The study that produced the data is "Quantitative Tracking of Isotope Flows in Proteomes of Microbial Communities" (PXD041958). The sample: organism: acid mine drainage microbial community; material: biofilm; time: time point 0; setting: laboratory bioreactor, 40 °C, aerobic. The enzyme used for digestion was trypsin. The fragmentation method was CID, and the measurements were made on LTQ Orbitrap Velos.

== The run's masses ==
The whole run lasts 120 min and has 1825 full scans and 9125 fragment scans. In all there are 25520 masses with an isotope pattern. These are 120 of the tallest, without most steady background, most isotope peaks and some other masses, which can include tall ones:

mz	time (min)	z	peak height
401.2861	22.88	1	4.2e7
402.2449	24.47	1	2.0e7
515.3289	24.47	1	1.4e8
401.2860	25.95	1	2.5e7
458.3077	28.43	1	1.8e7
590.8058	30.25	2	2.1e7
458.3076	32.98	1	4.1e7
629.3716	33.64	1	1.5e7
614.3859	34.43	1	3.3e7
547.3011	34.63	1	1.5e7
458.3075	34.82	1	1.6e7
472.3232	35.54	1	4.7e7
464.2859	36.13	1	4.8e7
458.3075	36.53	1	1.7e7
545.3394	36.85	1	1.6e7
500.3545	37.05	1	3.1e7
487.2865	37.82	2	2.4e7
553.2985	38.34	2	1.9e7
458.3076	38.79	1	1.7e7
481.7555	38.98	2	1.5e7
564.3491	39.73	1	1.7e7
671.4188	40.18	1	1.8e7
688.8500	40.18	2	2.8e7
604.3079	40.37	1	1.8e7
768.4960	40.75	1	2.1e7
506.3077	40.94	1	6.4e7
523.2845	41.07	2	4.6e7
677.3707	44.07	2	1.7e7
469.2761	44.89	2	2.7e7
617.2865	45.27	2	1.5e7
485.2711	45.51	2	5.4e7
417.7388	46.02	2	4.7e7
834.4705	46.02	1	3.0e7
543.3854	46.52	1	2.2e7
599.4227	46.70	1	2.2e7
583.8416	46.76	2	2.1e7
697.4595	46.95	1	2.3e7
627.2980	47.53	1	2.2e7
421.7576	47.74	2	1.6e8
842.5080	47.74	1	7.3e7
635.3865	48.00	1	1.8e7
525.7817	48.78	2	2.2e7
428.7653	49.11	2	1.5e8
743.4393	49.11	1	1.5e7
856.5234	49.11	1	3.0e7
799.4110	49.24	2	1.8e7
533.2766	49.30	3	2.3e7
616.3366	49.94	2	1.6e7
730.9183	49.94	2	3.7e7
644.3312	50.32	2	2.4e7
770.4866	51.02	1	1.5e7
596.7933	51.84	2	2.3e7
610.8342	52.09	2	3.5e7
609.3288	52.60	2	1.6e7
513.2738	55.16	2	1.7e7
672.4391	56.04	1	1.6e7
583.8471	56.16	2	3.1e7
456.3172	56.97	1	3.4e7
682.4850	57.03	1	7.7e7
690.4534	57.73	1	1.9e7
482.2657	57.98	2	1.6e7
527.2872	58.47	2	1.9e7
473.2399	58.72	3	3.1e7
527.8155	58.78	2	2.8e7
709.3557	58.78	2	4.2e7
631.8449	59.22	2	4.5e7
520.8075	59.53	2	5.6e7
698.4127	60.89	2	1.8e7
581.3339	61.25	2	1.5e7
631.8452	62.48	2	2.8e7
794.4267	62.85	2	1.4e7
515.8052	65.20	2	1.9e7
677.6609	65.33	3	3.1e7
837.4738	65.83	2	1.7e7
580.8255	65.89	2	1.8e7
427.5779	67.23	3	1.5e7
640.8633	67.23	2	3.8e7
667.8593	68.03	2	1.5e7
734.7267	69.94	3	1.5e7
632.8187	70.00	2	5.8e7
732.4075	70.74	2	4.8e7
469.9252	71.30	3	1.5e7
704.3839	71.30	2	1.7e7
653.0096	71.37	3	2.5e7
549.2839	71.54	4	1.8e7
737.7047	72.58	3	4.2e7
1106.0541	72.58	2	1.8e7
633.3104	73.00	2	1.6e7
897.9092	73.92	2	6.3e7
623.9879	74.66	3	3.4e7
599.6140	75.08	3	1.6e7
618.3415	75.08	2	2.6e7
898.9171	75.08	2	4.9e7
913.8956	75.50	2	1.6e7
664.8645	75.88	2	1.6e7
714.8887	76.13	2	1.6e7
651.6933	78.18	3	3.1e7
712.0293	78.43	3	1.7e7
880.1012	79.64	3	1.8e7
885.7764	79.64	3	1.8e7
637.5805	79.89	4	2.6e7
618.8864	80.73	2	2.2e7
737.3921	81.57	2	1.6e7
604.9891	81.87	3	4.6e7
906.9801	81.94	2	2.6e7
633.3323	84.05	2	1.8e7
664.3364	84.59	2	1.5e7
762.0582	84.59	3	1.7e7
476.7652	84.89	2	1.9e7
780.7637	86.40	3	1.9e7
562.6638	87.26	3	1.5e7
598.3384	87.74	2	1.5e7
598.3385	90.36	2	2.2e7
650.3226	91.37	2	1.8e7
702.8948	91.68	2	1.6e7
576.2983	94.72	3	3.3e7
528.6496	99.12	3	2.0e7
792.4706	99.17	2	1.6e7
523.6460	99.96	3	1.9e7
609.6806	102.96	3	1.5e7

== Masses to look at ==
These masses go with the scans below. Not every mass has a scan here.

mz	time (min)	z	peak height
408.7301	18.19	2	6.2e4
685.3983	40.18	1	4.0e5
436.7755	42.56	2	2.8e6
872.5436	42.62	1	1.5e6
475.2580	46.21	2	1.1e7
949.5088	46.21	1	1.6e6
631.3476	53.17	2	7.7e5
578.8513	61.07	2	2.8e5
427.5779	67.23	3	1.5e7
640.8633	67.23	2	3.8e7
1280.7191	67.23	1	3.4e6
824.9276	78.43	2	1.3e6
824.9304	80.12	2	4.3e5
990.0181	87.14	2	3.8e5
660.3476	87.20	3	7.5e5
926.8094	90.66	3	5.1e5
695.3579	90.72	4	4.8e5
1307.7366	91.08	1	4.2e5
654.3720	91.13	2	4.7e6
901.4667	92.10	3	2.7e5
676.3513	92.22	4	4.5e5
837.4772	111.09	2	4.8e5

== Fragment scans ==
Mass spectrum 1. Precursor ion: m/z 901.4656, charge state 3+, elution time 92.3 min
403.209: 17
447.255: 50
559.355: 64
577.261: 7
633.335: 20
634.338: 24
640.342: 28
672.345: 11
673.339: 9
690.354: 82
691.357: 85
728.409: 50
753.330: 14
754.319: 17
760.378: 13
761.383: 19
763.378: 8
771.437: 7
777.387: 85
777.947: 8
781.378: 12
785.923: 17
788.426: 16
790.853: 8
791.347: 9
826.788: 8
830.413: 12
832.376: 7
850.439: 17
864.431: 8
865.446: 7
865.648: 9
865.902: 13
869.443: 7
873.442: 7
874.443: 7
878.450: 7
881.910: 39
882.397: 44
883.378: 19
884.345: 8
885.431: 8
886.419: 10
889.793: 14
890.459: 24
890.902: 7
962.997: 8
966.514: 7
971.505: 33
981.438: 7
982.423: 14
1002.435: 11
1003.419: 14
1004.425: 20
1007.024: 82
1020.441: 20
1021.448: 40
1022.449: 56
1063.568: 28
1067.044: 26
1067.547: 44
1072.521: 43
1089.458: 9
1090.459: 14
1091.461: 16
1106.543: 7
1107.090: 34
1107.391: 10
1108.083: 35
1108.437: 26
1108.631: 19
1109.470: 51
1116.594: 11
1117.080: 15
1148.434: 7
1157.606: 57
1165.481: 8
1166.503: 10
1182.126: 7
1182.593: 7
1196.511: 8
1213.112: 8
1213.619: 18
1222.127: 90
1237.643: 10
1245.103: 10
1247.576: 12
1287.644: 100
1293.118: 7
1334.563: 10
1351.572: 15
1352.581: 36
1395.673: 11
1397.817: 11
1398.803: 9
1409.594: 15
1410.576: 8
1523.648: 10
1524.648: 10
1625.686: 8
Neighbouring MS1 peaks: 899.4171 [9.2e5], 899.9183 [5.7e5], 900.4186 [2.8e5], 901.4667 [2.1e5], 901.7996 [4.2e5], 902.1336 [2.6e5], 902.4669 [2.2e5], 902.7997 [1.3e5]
Assigned peaks: y5 559.355, b5 577.261, b6-H2O 672.345, b6 690.354, y13²⁺ 728.409, b7 761.383, y7 771.437, y14²⁺ 785.923, y15²⁺ 850.439, y17-NH3²⁺ 962.997, y17²⁺ 971.505, y18²⁺ 1007.024, y19²⁺ 1063.568, b19²⁺ 1072.521, y20²⁺ 1107.090, y21²⁺ 1157.606, y22-H2O²⁺ 1213.112, y22-NH3²⁺ 1213.619, y22²⁺ 1222.127, b11 1247.576, y23²⁺ 1287.644
Proposed peptides:
- KMETSLAQ(+0.98)LEDMALVNRPDLLSAR - 0.90

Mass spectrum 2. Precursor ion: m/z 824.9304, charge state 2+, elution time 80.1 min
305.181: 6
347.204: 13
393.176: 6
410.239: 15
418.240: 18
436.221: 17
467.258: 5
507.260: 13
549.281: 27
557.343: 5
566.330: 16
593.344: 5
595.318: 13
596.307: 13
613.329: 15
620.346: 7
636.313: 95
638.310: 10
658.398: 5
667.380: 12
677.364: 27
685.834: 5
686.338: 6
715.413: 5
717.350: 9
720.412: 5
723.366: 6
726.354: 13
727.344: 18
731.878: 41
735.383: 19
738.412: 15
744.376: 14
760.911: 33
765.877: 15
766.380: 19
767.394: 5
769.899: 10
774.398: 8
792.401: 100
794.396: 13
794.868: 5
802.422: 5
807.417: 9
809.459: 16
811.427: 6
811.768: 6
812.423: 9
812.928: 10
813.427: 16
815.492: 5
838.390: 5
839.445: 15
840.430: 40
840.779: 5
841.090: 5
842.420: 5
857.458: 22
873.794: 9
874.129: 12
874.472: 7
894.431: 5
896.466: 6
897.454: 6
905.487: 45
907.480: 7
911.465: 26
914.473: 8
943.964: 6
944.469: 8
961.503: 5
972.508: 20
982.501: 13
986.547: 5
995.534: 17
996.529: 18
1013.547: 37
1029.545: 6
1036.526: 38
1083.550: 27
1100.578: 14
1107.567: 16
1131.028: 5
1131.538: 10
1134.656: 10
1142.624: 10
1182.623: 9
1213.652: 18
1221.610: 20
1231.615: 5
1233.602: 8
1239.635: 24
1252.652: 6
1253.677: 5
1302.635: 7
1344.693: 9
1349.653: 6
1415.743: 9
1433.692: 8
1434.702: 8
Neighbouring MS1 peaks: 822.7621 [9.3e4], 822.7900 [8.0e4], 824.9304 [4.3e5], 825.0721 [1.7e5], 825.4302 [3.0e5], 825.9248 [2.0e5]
Assigned peaks: y3 347.204, b5-H2O 410.239, y4 418.240, y5 549.281, b7-H2O 595.318, b7-NH3 596.307, b7 613.329, y6 636.313, y13-NH3²⁺ 638.310, y15-NH3²⁺ 723.366, b8-H2O 726.354, b8-NH3 727.344, y15²⁺ 731.878, y7 735.383, b8 744.376, y8-H2O 774.398, y8 792.401, b9-H2O 839.445, b9-NH3 840.430, b9 857.458, b10-H2O 896.466, b10-NH3 897.454, y9 905.487, b10 914.473, b11-H2O 995.534, b11-NH3 996.529, b11 1013.547, y10 1036.526, b12-NH3 1083.550, b12 1100.578, y11 1107.567, y12 1221.610, b13 1231.615, y14 1349.653
Proposed peptides:
- SVLGANAMLGVSMATAR - 0.99

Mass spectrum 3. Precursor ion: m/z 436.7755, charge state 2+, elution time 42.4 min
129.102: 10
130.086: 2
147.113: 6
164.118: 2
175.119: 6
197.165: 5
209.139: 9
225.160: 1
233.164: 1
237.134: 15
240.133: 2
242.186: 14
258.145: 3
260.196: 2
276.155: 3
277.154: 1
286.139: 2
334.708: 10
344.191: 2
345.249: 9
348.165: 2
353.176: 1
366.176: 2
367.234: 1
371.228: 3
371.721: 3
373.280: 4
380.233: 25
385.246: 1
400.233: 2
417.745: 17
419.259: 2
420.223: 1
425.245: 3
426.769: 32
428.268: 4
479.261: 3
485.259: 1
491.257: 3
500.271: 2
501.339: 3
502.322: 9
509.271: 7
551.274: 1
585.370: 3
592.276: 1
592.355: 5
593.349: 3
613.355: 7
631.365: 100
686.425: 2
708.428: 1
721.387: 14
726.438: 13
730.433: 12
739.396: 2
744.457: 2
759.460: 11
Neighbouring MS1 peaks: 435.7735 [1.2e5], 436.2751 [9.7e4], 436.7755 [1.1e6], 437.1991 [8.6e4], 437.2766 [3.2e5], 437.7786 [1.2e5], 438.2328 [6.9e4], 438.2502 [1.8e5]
Assigned peaks: y1-H2O 129.102, y1-NH3 130.086, y1 147.113, b2-NH3 225.160, internal KE-H2O 240.133, b2 242.186, internal KE 258.145, y2 260.196, b3 371.228, y6-NH3²⁺ 371.721, y3 373.280, y6²⁺ 380.233, internal EELL 485.259, b4 500.271, y4 502.322, b5 613.355, y5 631.365, b6-H2O 708.428, b6 726.438, y6 759.460
Proposed peptides:
- IKEELLK - 0.90

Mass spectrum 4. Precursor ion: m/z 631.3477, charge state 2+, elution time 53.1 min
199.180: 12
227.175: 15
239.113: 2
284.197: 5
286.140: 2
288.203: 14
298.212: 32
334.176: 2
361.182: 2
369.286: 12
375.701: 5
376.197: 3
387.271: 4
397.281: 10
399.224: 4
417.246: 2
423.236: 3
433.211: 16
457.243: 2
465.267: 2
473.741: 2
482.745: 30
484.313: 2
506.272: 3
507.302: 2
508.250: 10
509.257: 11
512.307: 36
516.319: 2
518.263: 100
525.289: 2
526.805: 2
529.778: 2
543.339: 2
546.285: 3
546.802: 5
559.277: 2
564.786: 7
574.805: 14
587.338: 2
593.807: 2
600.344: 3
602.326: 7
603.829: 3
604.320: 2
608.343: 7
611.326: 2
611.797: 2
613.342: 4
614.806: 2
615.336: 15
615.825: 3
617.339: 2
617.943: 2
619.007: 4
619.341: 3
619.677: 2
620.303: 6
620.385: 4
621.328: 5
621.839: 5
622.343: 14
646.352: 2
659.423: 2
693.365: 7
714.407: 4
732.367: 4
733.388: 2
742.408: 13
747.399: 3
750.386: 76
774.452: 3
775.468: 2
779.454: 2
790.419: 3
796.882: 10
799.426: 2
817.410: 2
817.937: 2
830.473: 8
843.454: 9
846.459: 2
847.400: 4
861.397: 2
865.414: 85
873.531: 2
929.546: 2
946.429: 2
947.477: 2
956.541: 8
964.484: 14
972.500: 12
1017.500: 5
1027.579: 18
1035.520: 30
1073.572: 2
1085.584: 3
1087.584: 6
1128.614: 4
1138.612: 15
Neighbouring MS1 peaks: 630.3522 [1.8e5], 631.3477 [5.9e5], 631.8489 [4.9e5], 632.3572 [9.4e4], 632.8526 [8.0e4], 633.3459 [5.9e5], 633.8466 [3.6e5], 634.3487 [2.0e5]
Assigned peaks: a2 199.180, b2 227.175, internal IAV 284.197, internal AVN(+0.98) 286.140, b3 298.212, y3 361.182, a4 369.286, y7²⁺ 375.701, b4 397.281, internal IAVN(+0.98) 399.224, y8²⁺ 433.211, y9-H2O²⁺ 473.741, y9²⁺ 482.745, a5 484.313, y4 508.250, y10-H2O²⁺ 509.257, b5 512.307, y10²⁺ 518.263, y11²⁺ 574.805, b7-H2O 608.343, p-H2O²⁺ 622.343, y6 693.365, y7 750.386, y8-H2O 847.400, y8 865.414, y9 964.484, y10-H2O 1017.500, y10 1035.520, b11 1087.584
Proposed peptides:
- IIAVN(+0.98)GGKFGER - 0.99

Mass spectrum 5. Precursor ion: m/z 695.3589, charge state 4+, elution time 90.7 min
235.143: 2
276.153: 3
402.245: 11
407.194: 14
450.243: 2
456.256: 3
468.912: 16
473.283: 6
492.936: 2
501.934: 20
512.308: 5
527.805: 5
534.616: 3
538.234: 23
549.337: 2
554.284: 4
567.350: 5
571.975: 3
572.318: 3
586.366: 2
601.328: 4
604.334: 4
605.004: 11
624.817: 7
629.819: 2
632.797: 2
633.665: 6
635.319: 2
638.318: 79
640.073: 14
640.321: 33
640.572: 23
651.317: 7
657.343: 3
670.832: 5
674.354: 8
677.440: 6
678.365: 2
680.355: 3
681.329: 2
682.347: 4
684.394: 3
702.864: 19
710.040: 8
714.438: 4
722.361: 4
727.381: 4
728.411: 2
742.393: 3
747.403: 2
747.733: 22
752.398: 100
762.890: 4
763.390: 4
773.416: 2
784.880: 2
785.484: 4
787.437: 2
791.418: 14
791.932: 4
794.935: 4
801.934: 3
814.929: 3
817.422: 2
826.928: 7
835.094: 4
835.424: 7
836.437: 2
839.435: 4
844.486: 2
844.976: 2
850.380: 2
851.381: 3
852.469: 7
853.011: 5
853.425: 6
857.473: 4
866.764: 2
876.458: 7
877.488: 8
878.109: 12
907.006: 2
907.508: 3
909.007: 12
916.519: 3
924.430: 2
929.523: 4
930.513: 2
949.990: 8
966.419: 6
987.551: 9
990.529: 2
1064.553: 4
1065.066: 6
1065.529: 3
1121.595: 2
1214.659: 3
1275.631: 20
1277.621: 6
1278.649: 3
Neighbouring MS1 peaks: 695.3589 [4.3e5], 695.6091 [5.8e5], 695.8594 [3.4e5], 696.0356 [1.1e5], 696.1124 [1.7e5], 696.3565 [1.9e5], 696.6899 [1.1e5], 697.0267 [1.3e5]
Assigned peaks: y2 276.153, y3 407.194, b15³⁺ 468.912, b16³⁺ 501.934, y4 538.234, internal PLVDE 554.284, b18³⁺ 571.975, b19³⁺ 605.004, b13²⁺ 624.817, y11²⁺ 638.318, y5 651.317, b14²⁺ 674.354, b15²⁺ 702.864, b22³⁺ 710.040, y6 722.361, y20³⁺ 727.381, b23³⁺ 747.733, b16²⁺ 752.398, b24³⁺ 791.418, y24³⁺ 817.422, b25³⁺ 835.094, b25³⁺ iso1 835.424, b18²⁺ 857.473, b26³⁺ 878.109, b19²⁺ 907.006, b19²⁺ iso1 907.508, y8 966.419, b22²⁺ 1064.553, y11 1275.631
Proposed peptides:
- KEAAAGAHALDVNVGVPLVDEALMMEK - 0.99

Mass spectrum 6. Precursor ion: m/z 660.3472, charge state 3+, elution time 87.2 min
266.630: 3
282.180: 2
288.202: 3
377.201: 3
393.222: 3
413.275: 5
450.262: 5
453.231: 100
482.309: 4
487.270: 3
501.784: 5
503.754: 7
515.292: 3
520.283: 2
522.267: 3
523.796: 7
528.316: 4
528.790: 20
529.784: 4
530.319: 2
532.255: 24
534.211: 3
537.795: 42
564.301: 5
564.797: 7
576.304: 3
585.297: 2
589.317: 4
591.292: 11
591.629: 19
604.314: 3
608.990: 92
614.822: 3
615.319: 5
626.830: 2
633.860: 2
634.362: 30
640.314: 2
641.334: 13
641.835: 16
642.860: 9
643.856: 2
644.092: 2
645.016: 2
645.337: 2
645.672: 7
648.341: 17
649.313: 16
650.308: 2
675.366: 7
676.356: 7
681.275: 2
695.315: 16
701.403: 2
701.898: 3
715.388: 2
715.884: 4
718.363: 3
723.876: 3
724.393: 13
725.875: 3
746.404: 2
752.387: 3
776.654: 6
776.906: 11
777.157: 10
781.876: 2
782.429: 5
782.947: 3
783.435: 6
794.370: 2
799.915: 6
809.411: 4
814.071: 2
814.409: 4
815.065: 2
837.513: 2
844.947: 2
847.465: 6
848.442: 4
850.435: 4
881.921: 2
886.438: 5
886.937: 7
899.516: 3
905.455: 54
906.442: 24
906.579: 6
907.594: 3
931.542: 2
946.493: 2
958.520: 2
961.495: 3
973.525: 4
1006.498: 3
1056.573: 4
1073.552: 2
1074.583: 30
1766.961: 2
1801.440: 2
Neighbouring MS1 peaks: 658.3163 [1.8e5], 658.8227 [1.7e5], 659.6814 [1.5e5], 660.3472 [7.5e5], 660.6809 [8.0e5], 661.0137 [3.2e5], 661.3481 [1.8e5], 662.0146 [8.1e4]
Assigned peaks: y4²⁺ 266.630, y7²⁺ 453.231, b8²⁺ 487.270, y8²⁺ 503.754, b9-H2O²⁺ 528.790, y4 532.255, b9²⁺ 537.795, b11-H2O²⁺ 633.860, b11²⁺ 642.860, y5 695.315, b12-H2O²⁺ 715.388, b12-NH3²⁺ 715.884, b12²⁺ 724.393, b6 746.404, y7 905.455, b8 973.525, y8 1006.498, b9-H2O 1056.573, b9 1074.583
Proposed peptides:
- EKILFDNLTPLYPMER - 0.90

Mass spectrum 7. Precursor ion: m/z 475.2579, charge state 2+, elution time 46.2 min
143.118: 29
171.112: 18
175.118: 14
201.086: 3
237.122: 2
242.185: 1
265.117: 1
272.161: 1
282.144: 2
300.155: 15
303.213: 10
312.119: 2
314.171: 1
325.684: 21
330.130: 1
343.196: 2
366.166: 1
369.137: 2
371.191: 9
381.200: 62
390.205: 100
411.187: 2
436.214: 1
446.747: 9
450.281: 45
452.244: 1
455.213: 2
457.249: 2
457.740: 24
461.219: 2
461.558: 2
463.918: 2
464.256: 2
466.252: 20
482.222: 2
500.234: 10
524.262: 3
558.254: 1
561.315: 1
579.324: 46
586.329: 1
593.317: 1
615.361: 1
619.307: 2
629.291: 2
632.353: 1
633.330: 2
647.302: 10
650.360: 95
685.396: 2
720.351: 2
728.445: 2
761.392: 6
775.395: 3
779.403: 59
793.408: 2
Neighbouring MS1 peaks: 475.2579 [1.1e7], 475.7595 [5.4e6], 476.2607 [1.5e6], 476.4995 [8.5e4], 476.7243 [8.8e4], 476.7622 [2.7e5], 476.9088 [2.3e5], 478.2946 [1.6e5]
Assigned peaks: a2 143.118, b2 171.112, y1 175.118, internal EA 201.086, a3 272.161, b3-H2O 282.144, b3 300.155, y2 303.213, internal EAE-H2O 312.119, internal LEA 314.171, y5²⁺ 325.684, internal EAE 330.130, a4 343.196, b4 371.191, y6-H2O²⁺ 381.200, y6²⁺ 390.205, y7²⁺ 446.747, y3 450.281, p-H2O²⁺ 466.252, b5-H2O 482.222, b5 500.234, y4-H2O 561.315, y4 579.324, a6 619.307, b6-H2O 629.291, y5-H2O 632.353, y5-NH3 633.330, b6 647.302, y5 650.360, y6-H2O 761.392, b7 775.395, y6 779.403
Proposed peptides:
- GLEAEFKR - 0.99

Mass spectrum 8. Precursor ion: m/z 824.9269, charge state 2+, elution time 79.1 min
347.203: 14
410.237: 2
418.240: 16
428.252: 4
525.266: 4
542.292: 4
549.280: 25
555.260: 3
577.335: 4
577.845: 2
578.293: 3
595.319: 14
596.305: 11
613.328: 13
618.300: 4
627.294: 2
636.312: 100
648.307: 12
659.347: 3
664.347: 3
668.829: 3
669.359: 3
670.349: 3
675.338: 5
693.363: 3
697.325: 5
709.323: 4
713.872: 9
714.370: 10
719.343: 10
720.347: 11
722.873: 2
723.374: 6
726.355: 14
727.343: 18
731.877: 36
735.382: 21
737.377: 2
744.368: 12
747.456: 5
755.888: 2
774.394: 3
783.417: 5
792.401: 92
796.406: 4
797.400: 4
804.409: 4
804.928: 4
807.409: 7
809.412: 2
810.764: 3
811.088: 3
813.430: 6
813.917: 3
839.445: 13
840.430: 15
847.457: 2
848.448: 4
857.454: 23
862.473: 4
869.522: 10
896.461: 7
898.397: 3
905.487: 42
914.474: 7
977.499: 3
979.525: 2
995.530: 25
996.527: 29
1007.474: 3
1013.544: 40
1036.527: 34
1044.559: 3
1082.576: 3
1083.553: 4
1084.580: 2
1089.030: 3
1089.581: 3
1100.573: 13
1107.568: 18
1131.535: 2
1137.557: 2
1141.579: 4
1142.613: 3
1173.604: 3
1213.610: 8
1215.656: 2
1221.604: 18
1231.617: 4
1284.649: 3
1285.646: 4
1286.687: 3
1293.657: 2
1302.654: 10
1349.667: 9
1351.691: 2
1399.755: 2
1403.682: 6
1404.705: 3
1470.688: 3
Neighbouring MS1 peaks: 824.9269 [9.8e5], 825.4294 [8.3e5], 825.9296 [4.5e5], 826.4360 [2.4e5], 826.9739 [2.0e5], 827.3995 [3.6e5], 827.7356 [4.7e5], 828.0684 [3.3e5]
The same precursor as scan 2. Recurring here: that scan's y7, y8, y9, y10, y11, y12, y14 and y15²⁺.
Assigned peaks: y3 347.203, b5-H2O 410.237, y4 418.240, b5 428.252, b6-NH3 525.266, b6 542.292, y5 549.280, b7-H2O 595.319, b7-NH3 596.305, b7 613.328, y6-H2O 618.300, y6 636.312, y14²⁺ 675.338, y15-H2O²⁺ 722.873, b8-H2O 726.355, b8-NH3 727.343, y15²⁺ 731.877, y7 735.382, b8 744.368, y8-H2O 774.394, y8 792.401, b9-H2O 839.445, b9-NH3 840.430, b9 857.454, b10-H2O 896.461, y9 905.487, b10 914.474, b11-H2O 995.530, b11-H2O iso1 996.527, b11 1013.544, y10 1036.527, b12-NH3 1083.553, b12 1100.573, y11 1107.568, b13-H2O 1213.610, y12 1221.604, b13 1231.617, b14-H2O 1284.649, b14-H2O iso1 1285.646, b14 1302.654, y14 1349.667
Proposed peptides:
- SVLGANAMLGVSMATAR - 0.99

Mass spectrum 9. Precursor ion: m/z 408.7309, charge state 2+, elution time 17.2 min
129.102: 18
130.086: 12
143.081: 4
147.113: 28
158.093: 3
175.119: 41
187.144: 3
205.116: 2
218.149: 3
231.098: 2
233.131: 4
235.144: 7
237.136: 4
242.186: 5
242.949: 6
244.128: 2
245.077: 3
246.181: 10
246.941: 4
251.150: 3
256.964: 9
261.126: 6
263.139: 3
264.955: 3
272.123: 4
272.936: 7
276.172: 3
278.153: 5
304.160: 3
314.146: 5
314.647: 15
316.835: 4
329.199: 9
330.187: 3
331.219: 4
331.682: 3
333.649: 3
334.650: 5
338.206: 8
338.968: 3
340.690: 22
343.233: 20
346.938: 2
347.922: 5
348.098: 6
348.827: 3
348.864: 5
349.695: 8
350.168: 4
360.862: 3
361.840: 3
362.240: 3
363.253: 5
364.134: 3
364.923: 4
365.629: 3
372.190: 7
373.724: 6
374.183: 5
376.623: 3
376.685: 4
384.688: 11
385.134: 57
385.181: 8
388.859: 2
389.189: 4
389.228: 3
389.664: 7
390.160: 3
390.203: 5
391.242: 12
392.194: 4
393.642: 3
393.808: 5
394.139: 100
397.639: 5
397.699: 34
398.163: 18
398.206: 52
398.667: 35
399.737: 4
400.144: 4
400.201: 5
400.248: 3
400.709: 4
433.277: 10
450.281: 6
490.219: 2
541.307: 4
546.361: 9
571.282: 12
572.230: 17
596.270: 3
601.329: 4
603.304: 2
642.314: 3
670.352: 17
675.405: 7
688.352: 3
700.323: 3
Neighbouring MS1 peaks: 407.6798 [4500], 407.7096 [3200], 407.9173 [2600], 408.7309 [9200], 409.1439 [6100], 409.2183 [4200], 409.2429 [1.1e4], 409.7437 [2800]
Assigned peaks: y1-H2O 129.102, y1-NH3 130.086, y1 147.113, y2 246.181, b4 372.190, b6 571.282, b7 670.352
Proposed peptides:
- KAGDQAVK - 0.30

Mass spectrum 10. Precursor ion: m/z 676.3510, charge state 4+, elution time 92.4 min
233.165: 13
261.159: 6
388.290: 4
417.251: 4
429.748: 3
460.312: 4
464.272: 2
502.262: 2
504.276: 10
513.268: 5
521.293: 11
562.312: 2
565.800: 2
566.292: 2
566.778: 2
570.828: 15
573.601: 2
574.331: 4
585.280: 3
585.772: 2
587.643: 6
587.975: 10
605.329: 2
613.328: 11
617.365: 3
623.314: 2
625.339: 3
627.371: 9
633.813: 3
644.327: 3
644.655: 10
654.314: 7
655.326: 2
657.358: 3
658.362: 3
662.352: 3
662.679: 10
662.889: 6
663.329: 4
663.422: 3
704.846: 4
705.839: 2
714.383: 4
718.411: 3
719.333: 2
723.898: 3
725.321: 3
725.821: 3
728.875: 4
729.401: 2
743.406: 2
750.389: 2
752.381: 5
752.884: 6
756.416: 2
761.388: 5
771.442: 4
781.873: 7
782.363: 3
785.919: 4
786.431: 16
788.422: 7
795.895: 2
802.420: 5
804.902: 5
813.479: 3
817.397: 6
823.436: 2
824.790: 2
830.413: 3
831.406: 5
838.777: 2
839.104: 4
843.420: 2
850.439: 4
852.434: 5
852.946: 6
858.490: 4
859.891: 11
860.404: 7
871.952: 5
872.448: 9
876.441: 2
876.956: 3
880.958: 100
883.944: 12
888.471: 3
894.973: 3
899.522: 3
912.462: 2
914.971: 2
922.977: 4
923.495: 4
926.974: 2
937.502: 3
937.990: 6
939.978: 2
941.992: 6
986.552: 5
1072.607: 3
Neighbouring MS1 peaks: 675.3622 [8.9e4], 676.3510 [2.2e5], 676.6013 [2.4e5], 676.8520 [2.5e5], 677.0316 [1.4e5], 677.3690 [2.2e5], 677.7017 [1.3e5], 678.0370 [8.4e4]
The same neutral mass as scan 1, in a different charge state and at about the same time. Recurring here: that scan's b7, y7, y14²⁺ and y15²⁺.
Assigned peaks: y8²⁺ 464.272, b9²⁺ 502.262, y9²⁺ 521.293, y10-NH3²⁺ 562.312, b10²⁺ 566.778, y10²⁺ 570.828, y11²⁺ 627.371, y23⁴⁺ 644.327, b17³⁺ 644.655, y6-NH3 657.358, y12²⁺ 662.889, b13²⁺ 725.321, b13²⁺ iso1 725.821, b7 761.388, y7 771.442, b14²⁺ 781.873, y14²⁺ 785.919, b15²⁺ 831.406, b23³⁺ 843.420, y15²⁺ 850.439
Proposed peptides:
- KMETSLAQ(+0.98)LEDMALVNRPDLLSAR - 0.85

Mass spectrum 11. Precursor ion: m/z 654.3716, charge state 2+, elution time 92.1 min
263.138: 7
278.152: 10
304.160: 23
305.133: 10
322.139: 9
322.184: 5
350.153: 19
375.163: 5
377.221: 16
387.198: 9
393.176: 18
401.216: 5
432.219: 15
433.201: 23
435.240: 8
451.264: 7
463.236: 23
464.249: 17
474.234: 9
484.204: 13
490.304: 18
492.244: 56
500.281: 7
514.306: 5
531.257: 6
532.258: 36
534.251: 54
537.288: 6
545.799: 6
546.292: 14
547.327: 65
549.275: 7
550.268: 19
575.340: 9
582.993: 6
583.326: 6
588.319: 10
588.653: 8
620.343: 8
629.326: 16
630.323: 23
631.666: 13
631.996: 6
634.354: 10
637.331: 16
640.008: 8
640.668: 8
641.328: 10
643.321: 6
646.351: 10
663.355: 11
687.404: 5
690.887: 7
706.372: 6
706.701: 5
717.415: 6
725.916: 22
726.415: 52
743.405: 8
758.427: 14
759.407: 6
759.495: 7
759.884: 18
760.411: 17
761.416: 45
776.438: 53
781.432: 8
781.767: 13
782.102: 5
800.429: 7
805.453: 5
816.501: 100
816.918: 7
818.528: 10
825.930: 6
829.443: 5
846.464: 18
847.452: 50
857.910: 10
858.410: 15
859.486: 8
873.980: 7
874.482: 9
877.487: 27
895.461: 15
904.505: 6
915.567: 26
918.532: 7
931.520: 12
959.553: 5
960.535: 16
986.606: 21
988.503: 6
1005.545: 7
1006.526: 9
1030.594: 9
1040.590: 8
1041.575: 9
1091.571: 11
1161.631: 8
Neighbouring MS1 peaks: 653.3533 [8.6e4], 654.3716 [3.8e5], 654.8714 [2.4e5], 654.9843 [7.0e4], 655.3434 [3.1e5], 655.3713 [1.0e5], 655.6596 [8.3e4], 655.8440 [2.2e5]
Assigned peaks: y2 278.152, b3 322.139, b4-H2O 375.163, y3 377.221, b4 393.176, a5 464.249, b5-H2O 474.234, y4 490.304, b5 492.244, b6-H2O 531.257, y5 547.327, y11²⁺ 575.340, b7-H2O 630.323, b8-H2O 743.405, b8 761.416, b9-H2O 800.429, y8 816.501, y9 915.567, b10 931.520, y10 986.606, b11 1030.594, b12 1161.631
Proposed peptides:
- TGYAVGVLGLVMK - 0.99

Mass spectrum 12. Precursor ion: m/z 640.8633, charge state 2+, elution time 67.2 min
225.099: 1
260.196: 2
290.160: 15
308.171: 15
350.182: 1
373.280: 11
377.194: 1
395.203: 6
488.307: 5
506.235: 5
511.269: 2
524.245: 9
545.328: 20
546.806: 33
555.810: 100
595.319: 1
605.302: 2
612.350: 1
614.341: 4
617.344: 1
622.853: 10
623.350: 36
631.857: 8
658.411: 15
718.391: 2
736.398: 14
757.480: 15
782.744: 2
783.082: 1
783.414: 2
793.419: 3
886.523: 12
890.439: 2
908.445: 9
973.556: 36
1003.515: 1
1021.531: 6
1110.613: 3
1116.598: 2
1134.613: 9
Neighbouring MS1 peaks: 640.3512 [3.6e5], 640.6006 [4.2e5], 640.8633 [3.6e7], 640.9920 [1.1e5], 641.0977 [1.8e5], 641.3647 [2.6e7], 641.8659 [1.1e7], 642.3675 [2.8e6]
Assigned peaks: internal HS 225.099, y2 260.196, b3-H2O 290.160, b3 308.171, y3 373.280, b4-H2O 377.194, b4 395.203, y4 488.307, b5-H2O 506.235, b10²⁺ 511.269, b5 524.245, y5 545.328, y10-H2O²⁺ 546.806, y10²⁺ 555.810, b6-H2O 605.302, y11²⁺ 612.350, p-H2O²⁺ 631.857, y6 658.411, b7-H2O 718.391, b7 736.398, y7 757.480, b8 793.419, y8 886.523, b9-H2O 890.439, b9 908.445, y9 973.556, b10-H2O 1003.515, b10 1021.531, y10 1110.613, b11-H2O 1116.598, b11 1134.613
Proposed peptides:
- GIHSEVIGDLIK - 0.99

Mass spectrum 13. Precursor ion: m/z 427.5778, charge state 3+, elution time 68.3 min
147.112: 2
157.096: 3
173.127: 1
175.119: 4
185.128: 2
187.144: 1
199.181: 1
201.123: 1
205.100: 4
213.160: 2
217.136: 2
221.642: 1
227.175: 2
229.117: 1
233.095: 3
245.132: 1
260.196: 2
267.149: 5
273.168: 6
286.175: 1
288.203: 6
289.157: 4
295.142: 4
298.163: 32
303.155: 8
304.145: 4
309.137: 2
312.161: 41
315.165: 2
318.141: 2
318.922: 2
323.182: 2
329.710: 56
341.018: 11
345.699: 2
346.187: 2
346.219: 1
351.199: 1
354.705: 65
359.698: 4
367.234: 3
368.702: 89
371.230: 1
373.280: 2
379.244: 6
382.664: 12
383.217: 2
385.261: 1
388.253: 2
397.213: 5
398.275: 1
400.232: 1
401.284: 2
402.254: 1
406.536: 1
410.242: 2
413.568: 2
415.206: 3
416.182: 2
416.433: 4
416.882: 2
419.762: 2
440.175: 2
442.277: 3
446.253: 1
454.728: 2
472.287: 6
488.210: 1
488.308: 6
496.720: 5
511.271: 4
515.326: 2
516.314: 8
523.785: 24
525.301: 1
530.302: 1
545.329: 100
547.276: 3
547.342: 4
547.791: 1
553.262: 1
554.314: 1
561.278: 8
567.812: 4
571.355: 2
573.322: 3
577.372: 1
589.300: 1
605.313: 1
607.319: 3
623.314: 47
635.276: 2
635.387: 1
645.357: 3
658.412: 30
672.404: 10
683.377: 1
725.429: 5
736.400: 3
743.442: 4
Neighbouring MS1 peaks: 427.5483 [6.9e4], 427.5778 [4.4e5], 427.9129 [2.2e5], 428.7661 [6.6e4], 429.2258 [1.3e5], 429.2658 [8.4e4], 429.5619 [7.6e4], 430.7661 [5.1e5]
Same neutral mass as scan 12, at another charge. Recurring here: scan 12's b7, b10²⁺, y2, y3, y4, y5 and y6.
Assigned peaks: y1 147.112, y3²⁺ 187.144, internal LI-CO 199.181, internal EV-CO 201.123, internal VI 213.160, internal LI 227.175, internal EV 229.117, y2 260.196, y5²⁺ 273.168, b6-H2O²⁺ 303.155, b6²⁺ 312.161, y6²⁺ 329.710, b7-H2O²⁺ 359.698, b7²⁺ 368.702, y3 373.280, y7²⁺ 379.244, b8²⁺ 397.213, b9²⁺ 454.728, y4 488.308, b10²⁺ 511.271, y5 545.329, b11²⁺ 567.812, b6 623.314, y6 658.412, b7 736.400
Proposed peptides:
- GIHSEVIGDLIK - 0.99

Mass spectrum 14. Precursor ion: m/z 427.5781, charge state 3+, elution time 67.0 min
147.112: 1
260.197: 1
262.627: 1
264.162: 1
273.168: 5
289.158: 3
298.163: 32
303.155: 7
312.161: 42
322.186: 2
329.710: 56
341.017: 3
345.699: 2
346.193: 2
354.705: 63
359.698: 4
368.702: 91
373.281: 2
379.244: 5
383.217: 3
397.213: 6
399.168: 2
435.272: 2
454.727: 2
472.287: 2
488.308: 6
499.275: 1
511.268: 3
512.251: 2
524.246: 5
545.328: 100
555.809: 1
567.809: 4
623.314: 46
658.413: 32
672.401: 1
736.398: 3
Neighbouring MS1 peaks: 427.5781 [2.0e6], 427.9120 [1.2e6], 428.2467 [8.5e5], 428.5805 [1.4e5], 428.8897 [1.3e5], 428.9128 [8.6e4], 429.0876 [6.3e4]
Same neutral mass as scan 12, at another charge and at about the same time. The peaks in common include scan 12's b7, b10²⁺, y2, y3, y4, y5, y6 and y10²⁺.
Assigned peaks: y1 147.112, y2 260.197, b5²⁺ 262.627, y5-H2O²⁺ 264.162, y5²⁺ 273.168, b6-H2O²⁺ 303.155, b6²⁺ 312.161, y6²⁺ 329.710, b7-H2O²⁺ 359.698, b7²⁺ 368.702, y3 373.281, y7²⁺ 379.244, b8²⁺ 397.213, b9²⁺ 454.727, y4 488.308, b10²⁺ 511.268, b5 524.246, y5 545.328, y10²⁺ 555.809, b11²⁺ 567.809, b6 623.314, y6 658.413, b7 736.398
Proposed peptides:
- GIHSEVIGDLIK - 0.99

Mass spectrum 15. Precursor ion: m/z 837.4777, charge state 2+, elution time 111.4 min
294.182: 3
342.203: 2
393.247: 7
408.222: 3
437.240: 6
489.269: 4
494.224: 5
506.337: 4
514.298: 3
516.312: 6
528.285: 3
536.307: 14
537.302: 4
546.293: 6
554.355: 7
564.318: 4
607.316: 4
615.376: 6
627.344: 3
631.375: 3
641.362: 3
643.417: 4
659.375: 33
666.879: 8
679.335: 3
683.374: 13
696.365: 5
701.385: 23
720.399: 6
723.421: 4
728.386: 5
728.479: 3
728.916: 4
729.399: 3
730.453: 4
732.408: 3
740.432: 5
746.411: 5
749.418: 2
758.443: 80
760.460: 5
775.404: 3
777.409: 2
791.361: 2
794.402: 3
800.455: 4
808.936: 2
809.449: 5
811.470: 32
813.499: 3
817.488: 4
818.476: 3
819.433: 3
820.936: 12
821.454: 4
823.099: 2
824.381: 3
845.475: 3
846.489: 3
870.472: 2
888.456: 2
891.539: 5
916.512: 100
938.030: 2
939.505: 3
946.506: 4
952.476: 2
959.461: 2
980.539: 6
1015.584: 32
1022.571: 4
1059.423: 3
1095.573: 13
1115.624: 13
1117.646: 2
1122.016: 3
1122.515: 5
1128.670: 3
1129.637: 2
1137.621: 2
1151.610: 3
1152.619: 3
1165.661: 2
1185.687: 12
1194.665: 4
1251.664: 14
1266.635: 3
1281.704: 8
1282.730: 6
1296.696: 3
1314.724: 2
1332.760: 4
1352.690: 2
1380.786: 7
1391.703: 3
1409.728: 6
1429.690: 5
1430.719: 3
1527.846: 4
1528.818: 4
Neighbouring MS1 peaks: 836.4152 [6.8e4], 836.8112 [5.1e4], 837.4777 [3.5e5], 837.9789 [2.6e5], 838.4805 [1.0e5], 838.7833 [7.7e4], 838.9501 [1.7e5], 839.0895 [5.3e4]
Assigned peaks: -
Proposed peptides: unidentified

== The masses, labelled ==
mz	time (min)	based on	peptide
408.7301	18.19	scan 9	KAGDQAVK (only a guess)
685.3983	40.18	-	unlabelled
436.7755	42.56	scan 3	IKEELLK
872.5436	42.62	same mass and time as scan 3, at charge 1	IKEELLK
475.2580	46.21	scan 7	GLEAEFKR
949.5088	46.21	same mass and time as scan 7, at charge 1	GLEAEFKR
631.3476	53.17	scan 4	IIAVN(+0.98)GGKFGER
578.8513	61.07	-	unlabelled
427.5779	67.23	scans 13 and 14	GIHSEVIGDLIK
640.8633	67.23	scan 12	GIHSEVIGDLIK
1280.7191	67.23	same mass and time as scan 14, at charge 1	GIHSEVIGDLIK
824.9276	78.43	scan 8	SVLGANAMLGVSMATAR
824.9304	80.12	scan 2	SVLGANAMLGVSMATAR
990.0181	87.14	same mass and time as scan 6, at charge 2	EKILFDNLTPLYPMER
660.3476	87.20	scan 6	EKILFDNLTPLYPMER
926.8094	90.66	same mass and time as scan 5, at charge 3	KEAAAGAHALDVNVGVPLVDEALMMEK
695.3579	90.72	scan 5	KEAAAGAHALDVNVGVPLVDEALMMEK
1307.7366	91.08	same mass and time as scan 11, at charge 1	TGYAVGVLGLVMK
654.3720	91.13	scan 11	TGYAVGVLGLVMK
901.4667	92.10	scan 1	KMETSLAQ(+0.98)LEDMALVNRPDLLSAR
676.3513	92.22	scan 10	KMETSLAQ(+0.98)LEDMALVNRPDLLSAR
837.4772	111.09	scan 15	unlabelled